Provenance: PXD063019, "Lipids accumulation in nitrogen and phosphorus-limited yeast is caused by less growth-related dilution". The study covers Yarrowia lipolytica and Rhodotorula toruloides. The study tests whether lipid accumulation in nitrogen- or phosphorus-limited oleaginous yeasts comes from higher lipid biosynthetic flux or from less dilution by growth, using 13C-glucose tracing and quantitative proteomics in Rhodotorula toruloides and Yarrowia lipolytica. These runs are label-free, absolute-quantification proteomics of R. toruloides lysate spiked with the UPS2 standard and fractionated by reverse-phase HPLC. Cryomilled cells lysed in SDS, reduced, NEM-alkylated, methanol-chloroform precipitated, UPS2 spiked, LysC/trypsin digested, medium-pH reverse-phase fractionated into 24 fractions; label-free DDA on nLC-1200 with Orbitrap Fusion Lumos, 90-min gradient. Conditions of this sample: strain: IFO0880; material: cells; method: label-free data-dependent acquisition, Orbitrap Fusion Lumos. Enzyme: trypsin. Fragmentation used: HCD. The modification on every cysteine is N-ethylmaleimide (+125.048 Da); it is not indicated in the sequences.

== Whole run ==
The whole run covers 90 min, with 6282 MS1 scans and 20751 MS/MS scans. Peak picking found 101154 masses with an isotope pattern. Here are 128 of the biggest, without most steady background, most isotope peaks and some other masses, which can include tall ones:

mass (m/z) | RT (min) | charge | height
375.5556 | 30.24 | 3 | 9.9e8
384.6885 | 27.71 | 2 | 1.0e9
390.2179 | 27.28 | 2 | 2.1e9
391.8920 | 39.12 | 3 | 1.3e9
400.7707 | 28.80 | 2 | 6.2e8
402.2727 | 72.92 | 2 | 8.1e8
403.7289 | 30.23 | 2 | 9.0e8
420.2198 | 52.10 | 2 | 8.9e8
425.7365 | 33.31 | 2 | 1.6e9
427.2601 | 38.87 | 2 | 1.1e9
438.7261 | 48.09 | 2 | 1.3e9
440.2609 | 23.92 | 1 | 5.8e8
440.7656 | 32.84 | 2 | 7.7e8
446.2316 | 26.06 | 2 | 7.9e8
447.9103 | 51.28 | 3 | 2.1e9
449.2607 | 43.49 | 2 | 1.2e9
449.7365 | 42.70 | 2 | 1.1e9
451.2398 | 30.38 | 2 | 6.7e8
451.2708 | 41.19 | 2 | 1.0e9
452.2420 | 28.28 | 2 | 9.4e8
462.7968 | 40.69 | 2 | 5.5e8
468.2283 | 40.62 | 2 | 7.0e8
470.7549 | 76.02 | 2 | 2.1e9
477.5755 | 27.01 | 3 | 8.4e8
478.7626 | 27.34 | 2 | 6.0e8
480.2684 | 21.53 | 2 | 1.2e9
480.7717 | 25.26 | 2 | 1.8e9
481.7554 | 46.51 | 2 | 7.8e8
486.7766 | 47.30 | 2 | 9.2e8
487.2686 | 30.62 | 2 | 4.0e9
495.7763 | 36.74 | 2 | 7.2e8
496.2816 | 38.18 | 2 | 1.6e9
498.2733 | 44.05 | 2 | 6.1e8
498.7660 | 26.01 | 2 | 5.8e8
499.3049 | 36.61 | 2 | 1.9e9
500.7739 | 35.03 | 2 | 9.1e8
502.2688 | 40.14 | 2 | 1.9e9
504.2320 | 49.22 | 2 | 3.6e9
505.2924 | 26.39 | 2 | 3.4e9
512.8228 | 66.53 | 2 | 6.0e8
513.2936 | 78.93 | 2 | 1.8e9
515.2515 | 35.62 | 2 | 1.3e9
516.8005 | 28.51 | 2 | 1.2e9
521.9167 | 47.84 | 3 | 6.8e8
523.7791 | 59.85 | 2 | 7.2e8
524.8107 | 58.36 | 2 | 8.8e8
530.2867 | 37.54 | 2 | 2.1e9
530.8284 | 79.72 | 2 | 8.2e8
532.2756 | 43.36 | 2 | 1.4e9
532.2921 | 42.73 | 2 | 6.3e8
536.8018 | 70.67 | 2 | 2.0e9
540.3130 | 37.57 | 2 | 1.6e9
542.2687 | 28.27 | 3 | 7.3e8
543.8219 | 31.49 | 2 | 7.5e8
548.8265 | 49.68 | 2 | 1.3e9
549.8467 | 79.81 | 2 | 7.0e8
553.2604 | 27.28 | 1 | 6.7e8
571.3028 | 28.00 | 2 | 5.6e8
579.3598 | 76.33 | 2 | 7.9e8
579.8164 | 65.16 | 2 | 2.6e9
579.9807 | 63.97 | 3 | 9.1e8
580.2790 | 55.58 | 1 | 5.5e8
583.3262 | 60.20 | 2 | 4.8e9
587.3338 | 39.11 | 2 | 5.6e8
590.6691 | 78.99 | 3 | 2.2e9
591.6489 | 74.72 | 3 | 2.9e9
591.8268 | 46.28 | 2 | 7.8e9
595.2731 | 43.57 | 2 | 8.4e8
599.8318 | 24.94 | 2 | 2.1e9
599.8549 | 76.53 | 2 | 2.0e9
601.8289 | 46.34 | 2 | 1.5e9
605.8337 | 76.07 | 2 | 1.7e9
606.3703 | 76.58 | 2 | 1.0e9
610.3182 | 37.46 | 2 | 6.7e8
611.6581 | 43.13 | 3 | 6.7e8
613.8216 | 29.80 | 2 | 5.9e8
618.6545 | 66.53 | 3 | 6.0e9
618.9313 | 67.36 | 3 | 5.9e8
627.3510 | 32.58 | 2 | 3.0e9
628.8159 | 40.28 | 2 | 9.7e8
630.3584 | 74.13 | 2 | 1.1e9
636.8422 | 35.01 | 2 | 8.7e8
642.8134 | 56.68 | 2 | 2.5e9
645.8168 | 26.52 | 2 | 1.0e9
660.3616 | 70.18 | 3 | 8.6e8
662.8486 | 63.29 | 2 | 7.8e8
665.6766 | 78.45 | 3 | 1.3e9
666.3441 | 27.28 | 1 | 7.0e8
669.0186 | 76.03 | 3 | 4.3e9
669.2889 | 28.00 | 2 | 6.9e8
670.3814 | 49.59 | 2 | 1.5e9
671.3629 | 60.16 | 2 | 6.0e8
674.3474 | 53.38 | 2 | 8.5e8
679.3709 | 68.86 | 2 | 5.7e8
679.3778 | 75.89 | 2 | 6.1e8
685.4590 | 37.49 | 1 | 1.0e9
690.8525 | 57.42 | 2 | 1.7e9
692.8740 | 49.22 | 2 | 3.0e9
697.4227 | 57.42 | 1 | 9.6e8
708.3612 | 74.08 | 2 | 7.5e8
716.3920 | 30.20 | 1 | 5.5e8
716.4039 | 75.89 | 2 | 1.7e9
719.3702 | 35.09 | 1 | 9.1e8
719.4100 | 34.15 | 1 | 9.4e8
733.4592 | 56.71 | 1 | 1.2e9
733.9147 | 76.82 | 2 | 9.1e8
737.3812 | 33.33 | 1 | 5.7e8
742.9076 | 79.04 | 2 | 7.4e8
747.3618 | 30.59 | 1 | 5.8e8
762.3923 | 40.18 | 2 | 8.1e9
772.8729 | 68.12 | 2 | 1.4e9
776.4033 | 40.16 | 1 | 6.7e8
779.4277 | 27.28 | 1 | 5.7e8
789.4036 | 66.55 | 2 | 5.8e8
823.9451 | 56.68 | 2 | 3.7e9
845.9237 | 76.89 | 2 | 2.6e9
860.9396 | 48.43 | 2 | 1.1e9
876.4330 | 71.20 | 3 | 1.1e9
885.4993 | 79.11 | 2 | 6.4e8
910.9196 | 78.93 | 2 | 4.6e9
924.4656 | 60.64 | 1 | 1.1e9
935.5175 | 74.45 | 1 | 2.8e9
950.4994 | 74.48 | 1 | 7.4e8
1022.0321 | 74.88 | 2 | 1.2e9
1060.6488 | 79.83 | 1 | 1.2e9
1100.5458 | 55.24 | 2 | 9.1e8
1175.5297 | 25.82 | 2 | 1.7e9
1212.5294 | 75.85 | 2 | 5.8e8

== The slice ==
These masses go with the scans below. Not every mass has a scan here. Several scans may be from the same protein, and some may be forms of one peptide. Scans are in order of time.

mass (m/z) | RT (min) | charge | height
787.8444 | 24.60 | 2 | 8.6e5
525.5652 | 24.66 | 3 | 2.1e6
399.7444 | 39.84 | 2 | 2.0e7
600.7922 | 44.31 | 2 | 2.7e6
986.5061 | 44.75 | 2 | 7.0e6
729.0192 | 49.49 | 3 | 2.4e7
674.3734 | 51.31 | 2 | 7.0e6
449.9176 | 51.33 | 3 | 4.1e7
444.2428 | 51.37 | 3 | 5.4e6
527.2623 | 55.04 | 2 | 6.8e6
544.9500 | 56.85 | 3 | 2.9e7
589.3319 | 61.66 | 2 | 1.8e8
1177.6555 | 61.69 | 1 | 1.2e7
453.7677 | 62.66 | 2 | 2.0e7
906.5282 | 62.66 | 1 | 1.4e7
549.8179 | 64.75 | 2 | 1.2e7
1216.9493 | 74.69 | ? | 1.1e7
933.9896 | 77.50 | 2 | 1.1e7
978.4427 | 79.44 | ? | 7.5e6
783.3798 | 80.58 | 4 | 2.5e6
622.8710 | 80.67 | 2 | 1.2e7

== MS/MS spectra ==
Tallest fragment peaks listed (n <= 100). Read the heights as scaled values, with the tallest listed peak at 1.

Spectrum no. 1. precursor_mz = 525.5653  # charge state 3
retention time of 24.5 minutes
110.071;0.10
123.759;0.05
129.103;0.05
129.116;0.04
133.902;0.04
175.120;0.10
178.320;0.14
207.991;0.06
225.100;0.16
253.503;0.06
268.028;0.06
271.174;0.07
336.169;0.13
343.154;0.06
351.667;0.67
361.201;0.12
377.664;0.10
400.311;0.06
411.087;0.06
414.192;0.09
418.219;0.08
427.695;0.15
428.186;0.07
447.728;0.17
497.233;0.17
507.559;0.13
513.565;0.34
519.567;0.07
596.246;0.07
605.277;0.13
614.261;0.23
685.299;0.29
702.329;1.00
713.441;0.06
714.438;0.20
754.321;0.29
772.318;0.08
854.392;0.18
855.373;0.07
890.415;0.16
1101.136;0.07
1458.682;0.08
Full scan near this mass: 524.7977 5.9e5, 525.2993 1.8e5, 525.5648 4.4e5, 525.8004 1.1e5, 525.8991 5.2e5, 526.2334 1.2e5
ID: SHASSSGASTPDEWR, high, 99%
From: TFIID and SAGA subunit (AAT19DRAFT_13475, A0A2T0AEN7)
Fragment assignments: 175.12 y1 | 361.20 y2 | 605.28 y4 | 702.33 y5 | 351.67 y5++ | 890.42 y7 | 225.10 b2 | 614.26 b7 | 685.30 b8 | 343.15 b8++ | 772.32 b9 | 596.25 b7-H2O | 754.32 b9-H2O | 377.66 b9-H2O++ | 855.37 b10-H2O | 428.19 b10-H2O++ | 519.57 precursor-H2O+++ | 110.07 imm. H | 129.12 imm. R

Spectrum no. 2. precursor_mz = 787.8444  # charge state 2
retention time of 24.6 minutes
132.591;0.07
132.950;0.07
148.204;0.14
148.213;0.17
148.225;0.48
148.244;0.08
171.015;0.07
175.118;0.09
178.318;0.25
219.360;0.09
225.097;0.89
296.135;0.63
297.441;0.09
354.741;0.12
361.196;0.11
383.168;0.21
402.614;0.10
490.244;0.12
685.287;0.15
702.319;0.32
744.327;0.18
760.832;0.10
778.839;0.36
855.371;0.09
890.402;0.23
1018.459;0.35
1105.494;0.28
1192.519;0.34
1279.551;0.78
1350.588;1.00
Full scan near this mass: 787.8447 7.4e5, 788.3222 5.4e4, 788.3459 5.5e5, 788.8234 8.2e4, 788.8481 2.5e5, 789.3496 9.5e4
The same neutral mass as scan 1, in a different charge state and at about the same time. The peaks in common include that scan's b2, b8, y1, y2, y5 and y7.
ID: SHASSSGASTPDEWR, high, 99%
From: TFIID and SAGA subunit (AAT19DRAFT_13475, A0A2T0AEN7)
Fragment assignments: 175.12 y1 | 361.20 y2 | 490.24 y3 | 702.32 y5 | 890.40 y7 | 1018.46 y9 | 1105.49 y10 | 1192.52 y11 | 1279.55 y12 | 1350.59 y13 | 744.33 y14++ | 225.10 b2 | 296.14 b3 | 383.17 b4 | 685.29 b8 | 855.37 b10-H2O | 778.84 precursor-H2O++

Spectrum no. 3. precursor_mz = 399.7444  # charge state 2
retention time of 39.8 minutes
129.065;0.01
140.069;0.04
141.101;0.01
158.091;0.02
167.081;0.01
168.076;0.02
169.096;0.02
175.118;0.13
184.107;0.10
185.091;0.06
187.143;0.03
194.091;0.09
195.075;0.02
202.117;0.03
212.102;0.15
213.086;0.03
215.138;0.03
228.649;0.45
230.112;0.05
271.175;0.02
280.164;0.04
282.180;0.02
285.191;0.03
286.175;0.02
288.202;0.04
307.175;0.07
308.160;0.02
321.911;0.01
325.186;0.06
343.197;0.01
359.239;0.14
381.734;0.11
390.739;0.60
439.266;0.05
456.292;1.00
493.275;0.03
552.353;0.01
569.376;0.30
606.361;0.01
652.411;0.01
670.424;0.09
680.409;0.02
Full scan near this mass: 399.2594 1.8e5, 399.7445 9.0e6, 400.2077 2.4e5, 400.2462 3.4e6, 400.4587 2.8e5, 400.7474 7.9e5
ID: QTLPALR, high, 99%
From: Ribosomal protein S2, flavodoxin-like domain-containing protein (AAT19DRAFT_12319, A0A2T0AFW5)
Fragment assignments: 175.12 y1 | 288.20 y2 | 359.24 y3 | 456.29 y4 | 228.65 y4++ | 569.38 y5 | 285.19 y5++ | 670.42 y6 | 230.11 b2 | 343.20 b3 | 158.09 y1-NH3 | 271.18 y2-NH3 | 439.27 y4-NH3 | 552.35 y5-NH3 | 652.41 y6-H2O | 212.10 b2-H2O | 213.09 b2-NH3 | 325.19 b3-H2O | 493.28 b5-H2O | 606.36 b6-H2O | 202.12 a2 | 390.74 precursor-H2O++ | 141.10 int(PA-CO) | 169.10 int(PA) | 187.14 int(TL-CO) | 215.14 int(TL) | 282.18 int(LPA)

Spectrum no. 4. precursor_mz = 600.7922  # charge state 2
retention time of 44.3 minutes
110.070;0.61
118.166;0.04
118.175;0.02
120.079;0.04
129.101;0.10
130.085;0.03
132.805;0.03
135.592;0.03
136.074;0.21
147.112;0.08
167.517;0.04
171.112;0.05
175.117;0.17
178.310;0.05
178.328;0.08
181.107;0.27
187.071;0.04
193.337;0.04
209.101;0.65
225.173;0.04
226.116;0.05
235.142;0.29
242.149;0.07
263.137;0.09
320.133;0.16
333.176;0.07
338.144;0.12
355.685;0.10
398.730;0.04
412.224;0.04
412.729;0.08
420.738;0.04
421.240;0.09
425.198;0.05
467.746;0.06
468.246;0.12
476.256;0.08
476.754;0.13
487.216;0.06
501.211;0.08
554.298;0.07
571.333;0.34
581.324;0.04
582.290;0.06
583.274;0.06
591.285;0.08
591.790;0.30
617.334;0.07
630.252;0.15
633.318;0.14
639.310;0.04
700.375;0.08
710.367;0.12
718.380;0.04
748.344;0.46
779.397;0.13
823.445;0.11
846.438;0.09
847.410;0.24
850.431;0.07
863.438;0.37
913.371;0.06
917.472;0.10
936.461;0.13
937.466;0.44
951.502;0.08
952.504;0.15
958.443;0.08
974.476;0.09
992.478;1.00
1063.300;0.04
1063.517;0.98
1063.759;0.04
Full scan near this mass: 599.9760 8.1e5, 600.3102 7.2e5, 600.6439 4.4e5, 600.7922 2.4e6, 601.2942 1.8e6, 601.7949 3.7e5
ID: HAEYEPWIR, high, 99%
From: a variant or close relative of AarF domain-containing kinase (Rt10032_c02g1169, A0A511K9Y4)
Fragment assignments: 175.12 y1 | 571.33 y4 | 700.38 y5 | 863.44 y6 | 992.48 y7 | 1063.52 y8 | 209.10 b2 | 338.14 b3 | 501.21 b4 | 630.25 b5 | 913.37 b7 | 974.48 y7-H2O | 320.13 b3-H2O | 181.11 a2 | 591.79 precursor-H2O++ | 110.07 imm. H | 136.07 imm. Y

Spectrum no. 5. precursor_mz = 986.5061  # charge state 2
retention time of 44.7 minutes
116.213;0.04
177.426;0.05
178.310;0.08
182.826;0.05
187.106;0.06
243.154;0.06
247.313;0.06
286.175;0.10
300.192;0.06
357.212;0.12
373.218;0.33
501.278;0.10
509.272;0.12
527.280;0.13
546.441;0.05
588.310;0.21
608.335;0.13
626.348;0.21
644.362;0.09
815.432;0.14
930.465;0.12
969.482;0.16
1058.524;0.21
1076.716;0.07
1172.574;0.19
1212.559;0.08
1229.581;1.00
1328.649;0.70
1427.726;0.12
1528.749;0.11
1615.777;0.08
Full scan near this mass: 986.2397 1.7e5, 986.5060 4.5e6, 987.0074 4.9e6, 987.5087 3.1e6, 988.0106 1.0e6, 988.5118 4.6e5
ID: SVVASTVVGNGADQVSQPTR, high, 99%
From: TFIID and SAGA subunit (AAT19DRAFT_13475, A0A2T0AEN7)
Fragment assignments: 373.22 y3 | 501.28 y4 | 588.31 y5 | 815.43 y7 | 930.47 y8 | 1058.52 y10 | 1172.57 y11 | 1229.58 y12 | 1328.65 y13 | 1427.73 y14 | 1528.75 y15 | 1615.78 y16 | 187.11 b2 | 286.18 b3 | 357.21 b4 | 644.36 b7 | 1212.56 y12-NH3 | 527.28 b6-H2O | 626.35 b7-H2O | 300.19 int(TVV)

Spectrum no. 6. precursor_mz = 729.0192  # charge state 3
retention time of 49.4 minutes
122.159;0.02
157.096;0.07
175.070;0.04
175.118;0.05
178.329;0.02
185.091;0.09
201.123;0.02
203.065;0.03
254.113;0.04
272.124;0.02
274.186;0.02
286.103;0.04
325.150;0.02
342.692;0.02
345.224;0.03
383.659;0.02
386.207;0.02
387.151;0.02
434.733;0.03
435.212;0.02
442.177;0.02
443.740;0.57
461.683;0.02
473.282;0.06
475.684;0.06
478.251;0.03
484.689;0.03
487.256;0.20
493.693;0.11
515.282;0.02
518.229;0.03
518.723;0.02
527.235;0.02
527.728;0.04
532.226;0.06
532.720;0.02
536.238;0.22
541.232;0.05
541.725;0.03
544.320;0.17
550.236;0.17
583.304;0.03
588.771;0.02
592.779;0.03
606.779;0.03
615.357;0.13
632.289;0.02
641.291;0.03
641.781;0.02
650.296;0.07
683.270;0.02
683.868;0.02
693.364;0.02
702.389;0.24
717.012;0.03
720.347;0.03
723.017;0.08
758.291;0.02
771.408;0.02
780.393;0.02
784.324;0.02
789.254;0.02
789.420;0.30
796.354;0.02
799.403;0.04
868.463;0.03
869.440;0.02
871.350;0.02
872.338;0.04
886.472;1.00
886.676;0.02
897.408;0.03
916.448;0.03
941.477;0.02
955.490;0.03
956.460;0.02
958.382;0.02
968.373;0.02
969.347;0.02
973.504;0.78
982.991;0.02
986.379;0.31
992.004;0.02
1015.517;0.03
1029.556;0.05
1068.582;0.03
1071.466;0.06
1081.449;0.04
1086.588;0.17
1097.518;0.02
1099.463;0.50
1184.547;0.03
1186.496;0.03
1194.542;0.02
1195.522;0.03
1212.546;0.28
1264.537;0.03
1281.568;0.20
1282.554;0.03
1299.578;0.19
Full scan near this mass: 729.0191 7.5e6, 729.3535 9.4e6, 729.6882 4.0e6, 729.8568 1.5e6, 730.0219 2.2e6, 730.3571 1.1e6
ID: DSTTDTHNNLLSPSSAAQAVR, high, 99%
From: Proteophosphoglycan ppg4 (AAT19DRAFT_9921, A0A2T0A1C1)
Fragment assignments: 175.12 y1 | 274.19 y2 | 345.22 y3 | 473.28 y4 | 544.32 y5 | 615.36 y6 | 702.39 y7 | 789.42 y8 | 886.47 y9 | 443.74 y9++ | 973.50 y10 | 487.26 y10++ | 1086.59 y11 | 941.48 y18++ | 992.00 y19++ | 203.07 b2 | 758.29 b7 | 872.34 b8 | 986.38 b9 | 493.69 b9++ | 1099.46 b10 | 550.24 b10++ | 1212.55 b11 | 606.78 b11++ | 1299.58 b12 | 650.30 b12++ | 342.69 y7-H2O++ | 771.41 y8-H2O | 386.21 y8-H2O++ | 868.46 y9-H2O | 869.44 y9-NH3 | 434.73 y9-H2O++ | 955.49 y10-H2O | 478.25 y10-H2O++ | 1068.58 y11-H2O | 982.99 y19-H2O++ | 286.10 b3-H2O | 387.15 b4-H2O | 968.37 b9-H2O | 969.35 b9-NH3 | 484.69 b9-H2O++ | 1081.45 b10-H2O | 541.23 b10-H2O++ | 541.73 b10-NH3++ | 1194.54 b11-H2O | 1195.52 b11-NH3 | 1281.57 b12-H2O | 1282.55 b12-NH3 | 641.29 b12-H2O++ | 641.78 b12-NH3++ | 175.07 a2 | 958.38 a9 | 1071.47 a10 | 1184.55 a11 | 723.02 precursor-H2O+++ | 157.10 int(SP-CO) | 185.09 int(SP) | 201.12 int(LS) | 254.11 int(SPS-H2O) | 272.12 int(SPS)

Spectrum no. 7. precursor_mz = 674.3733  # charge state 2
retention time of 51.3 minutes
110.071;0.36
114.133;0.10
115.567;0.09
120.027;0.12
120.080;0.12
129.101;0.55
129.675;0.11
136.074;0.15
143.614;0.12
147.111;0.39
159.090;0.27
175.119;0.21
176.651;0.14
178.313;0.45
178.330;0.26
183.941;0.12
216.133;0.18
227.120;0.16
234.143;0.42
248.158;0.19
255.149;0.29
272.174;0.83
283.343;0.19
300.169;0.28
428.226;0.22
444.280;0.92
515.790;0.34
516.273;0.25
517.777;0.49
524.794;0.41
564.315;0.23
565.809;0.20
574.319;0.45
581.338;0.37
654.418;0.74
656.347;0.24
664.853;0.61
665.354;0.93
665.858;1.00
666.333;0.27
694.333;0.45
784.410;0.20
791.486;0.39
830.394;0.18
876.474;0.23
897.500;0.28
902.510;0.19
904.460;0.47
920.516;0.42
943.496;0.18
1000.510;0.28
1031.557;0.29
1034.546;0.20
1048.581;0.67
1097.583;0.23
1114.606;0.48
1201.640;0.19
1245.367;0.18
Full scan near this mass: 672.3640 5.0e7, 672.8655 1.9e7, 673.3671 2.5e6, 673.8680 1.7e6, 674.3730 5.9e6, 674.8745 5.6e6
ID: WLQEHPLPLSK, high, 99%
From: [histone H3]-trimethyl-L-lysine(4) demethylase (FGENESH: predicted gene_7.265, A0A0K3CE53)
Fragment assignments: 147.11 y1 | 234.14 y2 | 444.28 y4 | 654.42 y6 | 791.49 y7 | 920.52 y8 | 1048.58 y9 | 524.79 y9++ | 581.34 y10++ | 300.17 b2 | 428.23 b3 | 694.33 b5 | 904.46 b7 | 1114.61 b9 | 1201.64 b10 | 129.10 y1-H2O | 216.13 y2-H2O | 902.51 y8-H2O | 1031.56 y9-NH3 | 515.79 y9-H2O++ | 516.27 y9-NH3++ | 1097.58 b9-NH3 | 272.17 a2 | 666.33 a5 | 876.47 a7 | 665.86 precursor-NH3++ | 110.07 imm. H | 159.09 imm. W

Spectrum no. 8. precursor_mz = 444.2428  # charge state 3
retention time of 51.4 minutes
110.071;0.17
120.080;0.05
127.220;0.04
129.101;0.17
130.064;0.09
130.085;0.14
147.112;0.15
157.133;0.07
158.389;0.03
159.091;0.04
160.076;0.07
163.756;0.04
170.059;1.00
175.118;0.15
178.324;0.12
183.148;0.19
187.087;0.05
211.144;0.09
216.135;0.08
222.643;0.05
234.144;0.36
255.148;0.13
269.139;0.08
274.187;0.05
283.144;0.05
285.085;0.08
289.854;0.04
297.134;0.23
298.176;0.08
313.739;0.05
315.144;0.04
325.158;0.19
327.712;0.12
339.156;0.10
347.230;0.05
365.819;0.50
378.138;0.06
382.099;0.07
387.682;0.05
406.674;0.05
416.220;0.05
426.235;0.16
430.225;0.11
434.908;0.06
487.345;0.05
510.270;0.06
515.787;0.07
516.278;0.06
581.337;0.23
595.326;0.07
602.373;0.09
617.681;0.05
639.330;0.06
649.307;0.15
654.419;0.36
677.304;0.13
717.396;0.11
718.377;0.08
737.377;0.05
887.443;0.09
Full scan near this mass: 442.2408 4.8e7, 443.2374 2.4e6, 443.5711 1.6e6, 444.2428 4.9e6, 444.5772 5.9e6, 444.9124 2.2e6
ID: unassigned

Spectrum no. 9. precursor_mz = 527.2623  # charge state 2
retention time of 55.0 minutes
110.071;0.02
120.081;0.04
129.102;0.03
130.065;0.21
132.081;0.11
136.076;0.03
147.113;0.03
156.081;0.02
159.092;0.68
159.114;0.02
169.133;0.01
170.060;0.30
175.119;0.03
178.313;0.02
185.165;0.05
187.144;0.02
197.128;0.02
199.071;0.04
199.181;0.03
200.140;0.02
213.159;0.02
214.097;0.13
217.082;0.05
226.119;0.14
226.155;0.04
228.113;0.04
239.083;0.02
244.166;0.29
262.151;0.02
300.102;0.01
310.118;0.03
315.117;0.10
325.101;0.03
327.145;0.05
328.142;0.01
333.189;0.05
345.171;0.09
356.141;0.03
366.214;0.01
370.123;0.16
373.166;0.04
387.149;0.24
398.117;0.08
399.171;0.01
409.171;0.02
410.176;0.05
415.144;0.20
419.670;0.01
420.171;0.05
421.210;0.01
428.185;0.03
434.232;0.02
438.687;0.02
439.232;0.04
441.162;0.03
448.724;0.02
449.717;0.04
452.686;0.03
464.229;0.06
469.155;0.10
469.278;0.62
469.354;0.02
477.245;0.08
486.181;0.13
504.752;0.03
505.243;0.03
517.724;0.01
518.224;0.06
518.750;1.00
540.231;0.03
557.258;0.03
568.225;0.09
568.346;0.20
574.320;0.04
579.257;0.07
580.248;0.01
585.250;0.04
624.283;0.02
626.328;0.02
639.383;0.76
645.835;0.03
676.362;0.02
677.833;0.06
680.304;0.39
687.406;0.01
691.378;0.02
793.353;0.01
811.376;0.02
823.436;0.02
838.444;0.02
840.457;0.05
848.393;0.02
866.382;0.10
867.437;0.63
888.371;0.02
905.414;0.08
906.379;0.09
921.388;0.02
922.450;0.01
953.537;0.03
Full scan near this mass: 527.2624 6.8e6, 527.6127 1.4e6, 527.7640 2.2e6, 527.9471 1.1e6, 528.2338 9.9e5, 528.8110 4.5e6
ID: WCAVPQPK, high, 99%
From: Ribosomal protein S2, flavodoxin-like domain-containing protein (AAT19DRAFT_12319, A0A2T0AFW5)
Fragment assignments: 147.11 y1 | 244.17 y2 | 469.28 y4 | 568.35 y5 | 639.38 y6 | 867.44 y7 | 415.14 b2 | 486.18 b3 | 585.25 b4 | 129.10 y1-H2O | 226.16 y2-H2O | 387.15 a2 | 557.26 a4 | 518.75 precursor-NH3++ | 169.13 int(VP-CO) | 197.13 int(VP) | 226.12 int(PQ) | 300.10 int(CA) | 399.17 int(CAV) | 159.09 imm. W
Apparently also in the isolation window: WWTDMASR [z=2] - 175.12 y1 | 262.15 y2 | 333.19 y3 | 373.17 b2 | 464.23 y4 | 579.26 y5 | 680.30 y6 | 866.38 y7

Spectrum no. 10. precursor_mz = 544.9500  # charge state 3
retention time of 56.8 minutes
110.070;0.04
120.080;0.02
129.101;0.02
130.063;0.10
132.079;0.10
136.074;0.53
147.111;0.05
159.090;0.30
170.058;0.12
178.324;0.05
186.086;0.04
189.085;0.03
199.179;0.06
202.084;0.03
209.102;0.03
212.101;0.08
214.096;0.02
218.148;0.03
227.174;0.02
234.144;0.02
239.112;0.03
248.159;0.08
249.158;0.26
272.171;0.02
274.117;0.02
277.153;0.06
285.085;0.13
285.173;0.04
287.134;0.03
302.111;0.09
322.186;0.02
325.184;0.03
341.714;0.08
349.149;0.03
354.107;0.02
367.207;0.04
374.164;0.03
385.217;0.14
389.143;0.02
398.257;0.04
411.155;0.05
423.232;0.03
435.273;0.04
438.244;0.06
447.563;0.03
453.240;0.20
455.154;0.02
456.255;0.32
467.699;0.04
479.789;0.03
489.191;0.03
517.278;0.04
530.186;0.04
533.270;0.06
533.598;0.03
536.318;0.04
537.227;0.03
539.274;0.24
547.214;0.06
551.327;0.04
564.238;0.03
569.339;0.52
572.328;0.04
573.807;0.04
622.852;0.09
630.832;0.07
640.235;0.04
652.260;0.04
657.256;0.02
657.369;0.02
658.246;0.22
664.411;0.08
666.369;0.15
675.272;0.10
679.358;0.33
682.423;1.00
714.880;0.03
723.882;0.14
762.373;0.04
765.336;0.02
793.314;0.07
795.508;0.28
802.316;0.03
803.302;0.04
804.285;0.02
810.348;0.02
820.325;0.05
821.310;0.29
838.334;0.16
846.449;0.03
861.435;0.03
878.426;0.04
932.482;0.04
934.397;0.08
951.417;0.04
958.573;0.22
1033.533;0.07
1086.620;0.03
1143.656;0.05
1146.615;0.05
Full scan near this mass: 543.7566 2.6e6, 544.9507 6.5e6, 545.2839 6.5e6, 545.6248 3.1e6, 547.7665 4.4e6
ID: WDSTGQYILIAHTK, high, 99%
From: AarF domain-containing kinase (Rt10032_c02g1169, A0A511K9Y4)
Fragment assignments: 147.11 y1 | 248.16 y2 | 385.22 y3 | 456.26 y4 | 569.34 y5 | 285.17 y5++ | 682.42 y6 | 341.71 y6++ | 795.51 y7 | 398.26 y7++ | 958.57 y8 | 479.79 y8++ | 1086.62 y9 | 1143.66 y10 | 572.33 y10++ | 622.85 y11++ | 666.37 y12++ | 723.88 y13++ | 302.11 b2 | 389.14 b3 | 547.21 b5 | 675.27 b6 | 838.33 b7 | 951.42 b8 | 129.10 y1-H2O | 367.21 y3-H2O | 438.24 y4-H2O | 551.33 y5-H2O | 664.41 y6-H2O | 657.37 y12-H2O++ | 714.88 y13-H2O++ | 657.26 b6-H2O | 658.25 b6-NH3 | 820.33 b7-H2O | 821.31 b7-NH3 | 934.40 b8-NH3 | 274.12 a2 | 539.27 precursor-NH3+++ | 186.09 int(GQ) | 189.09 int(ST) | 199.18 int(IL-CO) | 209.10 int(AH) | 227.17 int(IL) | 239.11 int(HT) | 249.16 int(YI-CO) | 277.15 int(YI) | 287.13 int(TGQ) | 322.19 int(IAH) | 349.15 int(GQY) | 374.16 int(STGQ) | 423.23 int(IAHT) | 435.27 int(LIAH) | 110.07 imm. H | 136.07 imm. Y | 159.09 imm. W

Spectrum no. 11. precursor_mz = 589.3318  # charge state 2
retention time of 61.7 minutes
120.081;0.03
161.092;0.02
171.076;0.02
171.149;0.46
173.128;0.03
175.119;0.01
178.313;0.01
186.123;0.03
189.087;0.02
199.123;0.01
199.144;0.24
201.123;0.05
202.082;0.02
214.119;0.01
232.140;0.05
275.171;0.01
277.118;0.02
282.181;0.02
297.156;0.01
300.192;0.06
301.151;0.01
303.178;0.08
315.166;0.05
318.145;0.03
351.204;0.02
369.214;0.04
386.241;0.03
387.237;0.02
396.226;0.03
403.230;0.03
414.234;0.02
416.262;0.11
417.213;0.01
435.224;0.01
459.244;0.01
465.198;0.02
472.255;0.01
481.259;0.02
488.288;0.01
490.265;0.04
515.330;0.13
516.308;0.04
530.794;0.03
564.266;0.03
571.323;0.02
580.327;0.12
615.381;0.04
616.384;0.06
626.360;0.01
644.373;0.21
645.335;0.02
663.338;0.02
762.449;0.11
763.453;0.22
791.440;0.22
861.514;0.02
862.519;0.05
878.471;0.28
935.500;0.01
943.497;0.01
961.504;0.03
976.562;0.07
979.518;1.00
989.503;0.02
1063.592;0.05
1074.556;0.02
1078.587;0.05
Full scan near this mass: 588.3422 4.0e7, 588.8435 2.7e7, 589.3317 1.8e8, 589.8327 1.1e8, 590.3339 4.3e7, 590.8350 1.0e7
ID: VVTSFEVLAGR, high, 99%
From: ATP phosphoribosyltransferase (AAT19DRAFT_9888, A0A2T0A1B0)
Fragment assignments: 175.12 y1 | 232.14 y2 | 303.18 y3 | 416.26 y4 | 515.33 y5 | 644.37 y6 | 791.44 y7 | 396.23 y7++ | 878.47 y8 | 979.52 y9 | 490.27 y9++ | 1078.59 y10 | 199.14 b2 | 300.19 b3 | 663.34 b6 | 626.36 y6-H2O | 961.50 y9-H2O | 481.26 y9-H2O++ | 530.79 y10-H2O++ | 282.18 b3-H2O | 369.21 b4-H2O | 171.15 a2 | 580.33 precursor-H2O++ | 161.09 int(TS-CO) | 171.08 int(TS-H2O) | 189.09 int(TS) | 277.12 int(FE) | 435.22 int(VTSF) | 465.20 int(TSFE) | 120.08 imm. F
Apparently also in the isolation window: LSNVFVIGAGAK [z=2] - 201.12 b2 | 275.17 y3 | 315.17 b3 | 403.23 y5 | 414.23 b4 | 615.38 y7 | 762.45 y8 | 861.51 y9

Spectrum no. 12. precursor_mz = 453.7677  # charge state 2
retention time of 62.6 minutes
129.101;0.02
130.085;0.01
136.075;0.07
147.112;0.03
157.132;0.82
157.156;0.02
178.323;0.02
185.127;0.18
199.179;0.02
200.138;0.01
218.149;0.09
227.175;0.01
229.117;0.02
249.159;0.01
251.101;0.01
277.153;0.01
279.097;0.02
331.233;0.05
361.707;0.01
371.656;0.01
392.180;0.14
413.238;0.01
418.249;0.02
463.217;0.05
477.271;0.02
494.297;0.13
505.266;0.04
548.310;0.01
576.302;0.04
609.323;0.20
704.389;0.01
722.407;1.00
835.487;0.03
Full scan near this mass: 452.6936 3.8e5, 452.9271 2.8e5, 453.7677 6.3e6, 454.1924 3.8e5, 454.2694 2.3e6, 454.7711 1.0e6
ID: AILDYLAK, high, 99%
From: TFIID and SAGA subunit (AAT19DRAFT_13475, A0A2T0AEN7)
Fragment assignments: 147.11 y1 | 218.15 y2 | 331.23 y3 | 494.30 y4 | 609.32 y5 | 722.41 y6 | 361.71 y6++ | 835.49 y7 | 418.25 y7++ | 185.13 b2 | 413.24 b4 | 576.30 b5 | 129.10 y1-H2O | 130.09 y1-NH3 | 200.14 y2-H2O | 477.27 y4-NH3 | 704.39 y6-H2O | 157.13 a2 | 548.31 a5 | 199.18 int(IL-CO) | 227.18 int(IL) | 229.12 int(LD) | 249.16 int(YL-CO) | 251.10 int(DY-CO) | 277.15 int(YL) | 279.10 int(DY) | 392.18 int(LDY) | 463.22 int(DYLA) | 505.27 int(ILDY) | 136.08 imm. Y

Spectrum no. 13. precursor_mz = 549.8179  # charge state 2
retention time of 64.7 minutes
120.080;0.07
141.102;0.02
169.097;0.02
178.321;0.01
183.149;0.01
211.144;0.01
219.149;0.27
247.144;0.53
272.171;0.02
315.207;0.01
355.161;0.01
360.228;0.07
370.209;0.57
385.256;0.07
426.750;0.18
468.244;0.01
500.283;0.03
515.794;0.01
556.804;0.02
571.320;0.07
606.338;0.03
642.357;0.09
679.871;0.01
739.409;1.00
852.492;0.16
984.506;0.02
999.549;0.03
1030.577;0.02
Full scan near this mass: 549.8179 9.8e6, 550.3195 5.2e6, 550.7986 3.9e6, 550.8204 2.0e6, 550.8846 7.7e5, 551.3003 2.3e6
ID: VFLPAADIPR, high, 99%
From: ATP phosphoribosyltransferase (AAT19DRAFT_9888, A0A2T0A1B0)
Fragment assignments: 272.17 y2 | 385.26 y3 | 500.28 y4 | 571.32 y5 | 642.36 y6 | 739.41 y7 | 370.21 y7++ | 852.49 y8 | 426.75 y8++ | 247.14 b2 | 360.23 b3 | 219.15 a2 | 141.10 int(PA-CO) | 169.10 int(PA) | 183.15 int(LP-CO) | 211.14 int(LP) | 355.16 int(PAAD) | 468.24 int(PAADI) | 120.08 imm. F

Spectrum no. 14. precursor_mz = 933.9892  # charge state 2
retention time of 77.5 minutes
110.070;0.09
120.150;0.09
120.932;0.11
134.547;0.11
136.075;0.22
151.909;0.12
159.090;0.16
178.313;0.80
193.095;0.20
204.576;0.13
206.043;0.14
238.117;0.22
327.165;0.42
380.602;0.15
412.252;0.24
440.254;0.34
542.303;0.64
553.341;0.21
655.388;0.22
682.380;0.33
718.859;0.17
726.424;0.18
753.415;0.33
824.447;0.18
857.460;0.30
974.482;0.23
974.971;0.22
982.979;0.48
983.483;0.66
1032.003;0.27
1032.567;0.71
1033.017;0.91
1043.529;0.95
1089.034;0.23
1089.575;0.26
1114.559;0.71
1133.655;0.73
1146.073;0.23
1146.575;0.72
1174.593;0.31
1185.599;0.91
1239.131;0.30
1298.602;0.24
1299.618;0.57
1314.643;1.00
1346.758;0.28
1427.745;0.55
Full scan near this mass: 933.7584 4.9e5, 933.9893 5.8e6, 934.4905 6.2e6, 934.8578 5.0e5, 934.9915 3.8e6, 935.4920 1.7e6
ID: PSAALLEAAGEMALPAAQR, high, 99%
From: [histone H3]-trimethyl-L-lysine(4) demethylase (FGENESH: predicted gene_7.265, A0A0K3CE53)
Fragment assignments: 542.30 y5 | 655.39 y6 | 726.42 y7 | 857.46 y8 | 1043.53 y10 | 1114.56 y11 | 1185.60 y12 | 1314.64 y13 | 1427.75 y14 | 327.17 b4 | 440.25 b5 | 553.34 b6 | 682.38 b7 | 753.42 b8 | 824.45 b9 | 238.12 b3-H2O | 412.25 a5

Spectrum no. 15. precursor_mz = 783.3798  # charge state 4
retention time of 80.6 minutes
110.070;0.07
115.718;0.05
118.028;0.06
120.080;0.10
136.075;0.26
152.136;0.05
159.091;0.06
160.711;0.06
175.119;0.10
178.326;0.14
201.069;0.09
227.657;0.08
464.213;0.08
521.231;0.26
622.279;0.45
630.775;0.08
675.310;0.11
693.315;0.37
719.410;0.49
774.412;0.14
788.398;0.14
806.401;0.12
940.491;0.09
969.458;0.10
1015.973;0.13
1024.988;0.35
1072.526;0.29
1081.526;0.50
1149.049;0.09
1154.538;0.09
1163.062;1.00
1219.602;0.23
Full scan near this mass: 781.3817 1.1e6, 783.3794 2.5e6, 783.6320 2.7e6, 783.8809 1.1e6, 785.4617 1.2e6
ID: IFAGHLSDVNCLAFHPNSLYLATGSSDR, fairly high, 90%
From: TFIID and SAGA subunit (AAT19DRAFT_13475, A0A2T0AEN7)
Fragment assignments: 175.12 y1 | 464.21 y4 | 521.23 y5 | 622.28 y6 | 693.32 y7 | 806.40 y8 | 969.46 y9 | 940.49 b9 | 1024.99 b18++ | 1081.53 b19++ | 1163.06 b20++ | 1219.60 b21++ | 675.31 y7-H2O | 788.40 y8-H2O | 1015.97 b18-H2O++ | 1072.53 b19-H2O++ | 1154.54 b20-NH3++ | 110.07 imm. H | 120.08 imm. F | 136.08 imm. Y

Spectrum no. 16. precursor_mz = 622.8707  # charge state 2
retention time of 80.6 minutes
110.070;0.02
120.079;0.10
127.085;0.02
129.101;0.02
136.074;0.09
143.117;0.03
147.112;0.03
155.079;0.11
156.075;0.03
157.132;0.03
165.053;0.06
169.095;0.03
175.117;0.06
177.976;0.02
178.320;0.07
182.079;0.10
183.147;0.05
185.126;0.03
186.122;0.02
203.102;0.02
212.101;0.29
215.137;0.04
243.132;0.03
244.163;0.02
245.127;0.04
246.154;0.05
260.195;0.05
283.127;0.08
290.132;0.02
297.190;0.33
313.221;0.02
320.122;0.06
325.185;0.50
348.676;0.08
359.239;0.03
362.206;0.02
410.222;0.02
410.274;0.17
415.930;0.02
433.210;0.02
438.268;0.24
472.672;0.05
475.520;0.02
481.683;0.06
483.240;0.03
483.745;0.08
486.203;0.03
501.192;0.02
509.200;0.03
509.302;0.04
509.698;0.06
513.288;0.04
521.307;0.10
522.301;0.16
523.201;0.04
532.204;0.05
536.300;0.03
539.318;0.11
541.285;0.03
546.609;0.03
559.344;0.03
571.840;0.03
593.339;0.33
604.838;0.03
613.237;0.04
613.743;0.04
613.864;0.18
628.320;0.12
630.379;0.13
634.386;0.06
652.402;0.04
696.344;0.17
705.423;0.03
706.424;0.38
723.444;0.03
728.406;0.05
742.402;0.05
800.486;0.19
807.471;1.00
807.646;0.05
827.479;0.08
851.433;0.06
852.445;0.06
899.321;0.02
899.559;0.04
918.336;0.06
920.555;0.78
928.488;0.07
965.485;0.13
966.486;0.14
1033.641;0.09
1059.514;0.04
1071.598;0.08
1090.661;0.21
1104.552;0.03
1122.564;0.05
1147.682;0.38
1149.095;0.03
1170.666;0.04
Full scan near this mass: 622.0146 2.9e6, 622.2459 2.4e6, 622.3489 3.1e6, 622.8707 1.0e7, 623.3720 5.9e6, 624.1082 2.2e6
ID: PGGLLTLAYIAR, high, 99%
From: TFIID and SAGA subunit (AAT19DRAFT_13475, A0A2T0AEN7)
Fragment assignments: 175.12 y1 | 246.15 y2 | 359.24 y3 | 522.30 y4 | 593.34 y5 | 706.42 y6 | 807.47 y7 | 920.56 y8 | 1033.64 y9 | 1090.66 y10 | 1147.68 y11 | 155.08 b2 | 212.10 b3 | 325.19 b4 | 438.27 b5 | 539.32 b6 | 652.40 b7 | 723.44 b8 | 521.31 b6-H2O | 634.39 b7-H2O | 705.42 b8-H2O | 127.09 a2 | 297.19 a4 | 410.27 a5 | 613.86 precursor-H2O++ | 157.13 int(LA-CO) | 185.13 int(LA) | 215.14 int(LT) | 136.07 imm. Y

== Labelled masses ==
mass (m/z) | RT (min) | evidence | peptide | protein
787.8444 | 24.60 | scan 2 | SHASSSGASTPDEWR | TFIID and SAGA subunit (A0A2T0AEN7)
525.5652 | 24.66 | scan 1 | SHASSSGASTPDEWR | TFIID and SAGA subunit (A0A2T0AEN7)
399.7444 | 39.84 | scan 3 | QTLPALR | Ribosomal protein S2, flavodoxin-like domain-containing protein (A0A2T0AFW5)
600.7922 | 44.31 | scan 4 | HAEYEPWIR | a variant or close relative of AarF domain-containing kinase (A0A511K9Y4)
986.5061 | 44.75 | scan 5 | SVVASTVVGNGADQVSQPTR | TFIID and SAGA subunit (A0A2T0AEN7)
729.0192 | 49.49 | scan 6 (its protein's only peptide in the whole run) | DSTTDTHNNLLSPSSAAQAVR | Proteophosphoglycan ppg4 (A0A2T0A1C1) (rests on one peptide)
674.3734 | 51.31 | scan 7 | WLQEHPLPLSK | [histone H3]-trimethyl-L-lysine(4) demethylase (A0A0K3CE53)
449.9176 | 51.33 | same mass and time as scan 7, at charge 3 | WLQEHPLPLSK | [histone H3]-trimethyl-L-lysine(4) demethylase (A0A0K3CE53)
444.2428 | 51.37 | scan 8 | unknown | -
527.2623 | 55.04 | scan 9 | WCAVPQPK | Ribosomal protein S2, flavodoxin-like domain-containing protein (A0A2T0AFW5)
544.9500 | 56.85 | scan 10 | WDSTGQYILIAHTK | AarF domain-containing kinase (A0A511K9Y4)
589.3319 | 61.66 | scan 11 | VVTSFEVLAGR | ATP phosphoribosyltransferase (A0A2T0A1B0)
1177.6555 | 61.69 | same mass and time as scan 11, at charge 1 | VVTSFEVLAGR | ATP phosphoribosyltransferase (A0A2T0A1B0)
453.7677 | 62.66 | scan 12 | AILDYLAK | TFIID and SAGA subunit (A0A2T0AEN7)
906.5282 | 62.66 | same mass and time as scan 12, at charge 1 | AILDYLAK | TFIID and SAGA subunit (A0A2T0AEN7)
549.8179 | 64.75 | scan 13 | VFLPAADIPR | ATP phosphoribosyltransferase (A0A2T0A1B0)
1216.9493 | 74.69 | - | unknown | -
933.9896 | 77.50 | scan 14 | PSAALLEAAGEMALPAAQR | [histone H3]-trimethyl-L-lysine(4) demethylase (A0A0K3CE53)
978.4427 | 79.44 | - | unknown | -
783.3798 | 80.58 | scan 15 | IFAGHLSDVNCLAFHPNSLYLATGSSDR | TFIID and SAGA subunit (A0A2T0AEN7)
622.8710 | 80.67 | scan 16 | PGGLLTLAYIAR | TFIID and SAGA subunit (A0A2T0AEN7)

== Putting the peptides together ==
- Scans 1, 2, 5, 12, 15 and 16: 5 peptides of TFIID and SAGA subunit (AAT19DRAFT_13475, A0A2T0AEN7). These scans cover residues 29-36, 639-666, 1134-1148, 1202-1221 and 1691-1702 of its 1967 residues.
- Scans 3 and 9: 2 peptides of Ribosomal protein S2, flavodoxin-like domain-containing protein (AAT19DRAFT_12319, A0A2T0AFW5). These scans cover residues 147-153 and 213-220 of its 384 residues.
- Scans 4 and 10: 2 peptides of AarF domain-containing kinase (Rt10032_c02g1169, A0A511K9Y4) or of its close relatives.
- Scans 7 and 14: 2 peptides of [histone H3]-trimethyl-L-lysine(4) demethylase (FGENESH: predicted gene_7.265, A0A0K3CE53). These scans cover residues 497-507 and 900-918 of its 1045 residues.
- Scans 11 and 13: 2 peptides of ATP phosphoribosyltransferase (AAT19DRAFT_9888, A0A2T0A1B0). These scans cover residues 57-66 and 126-136 of its 303 residues.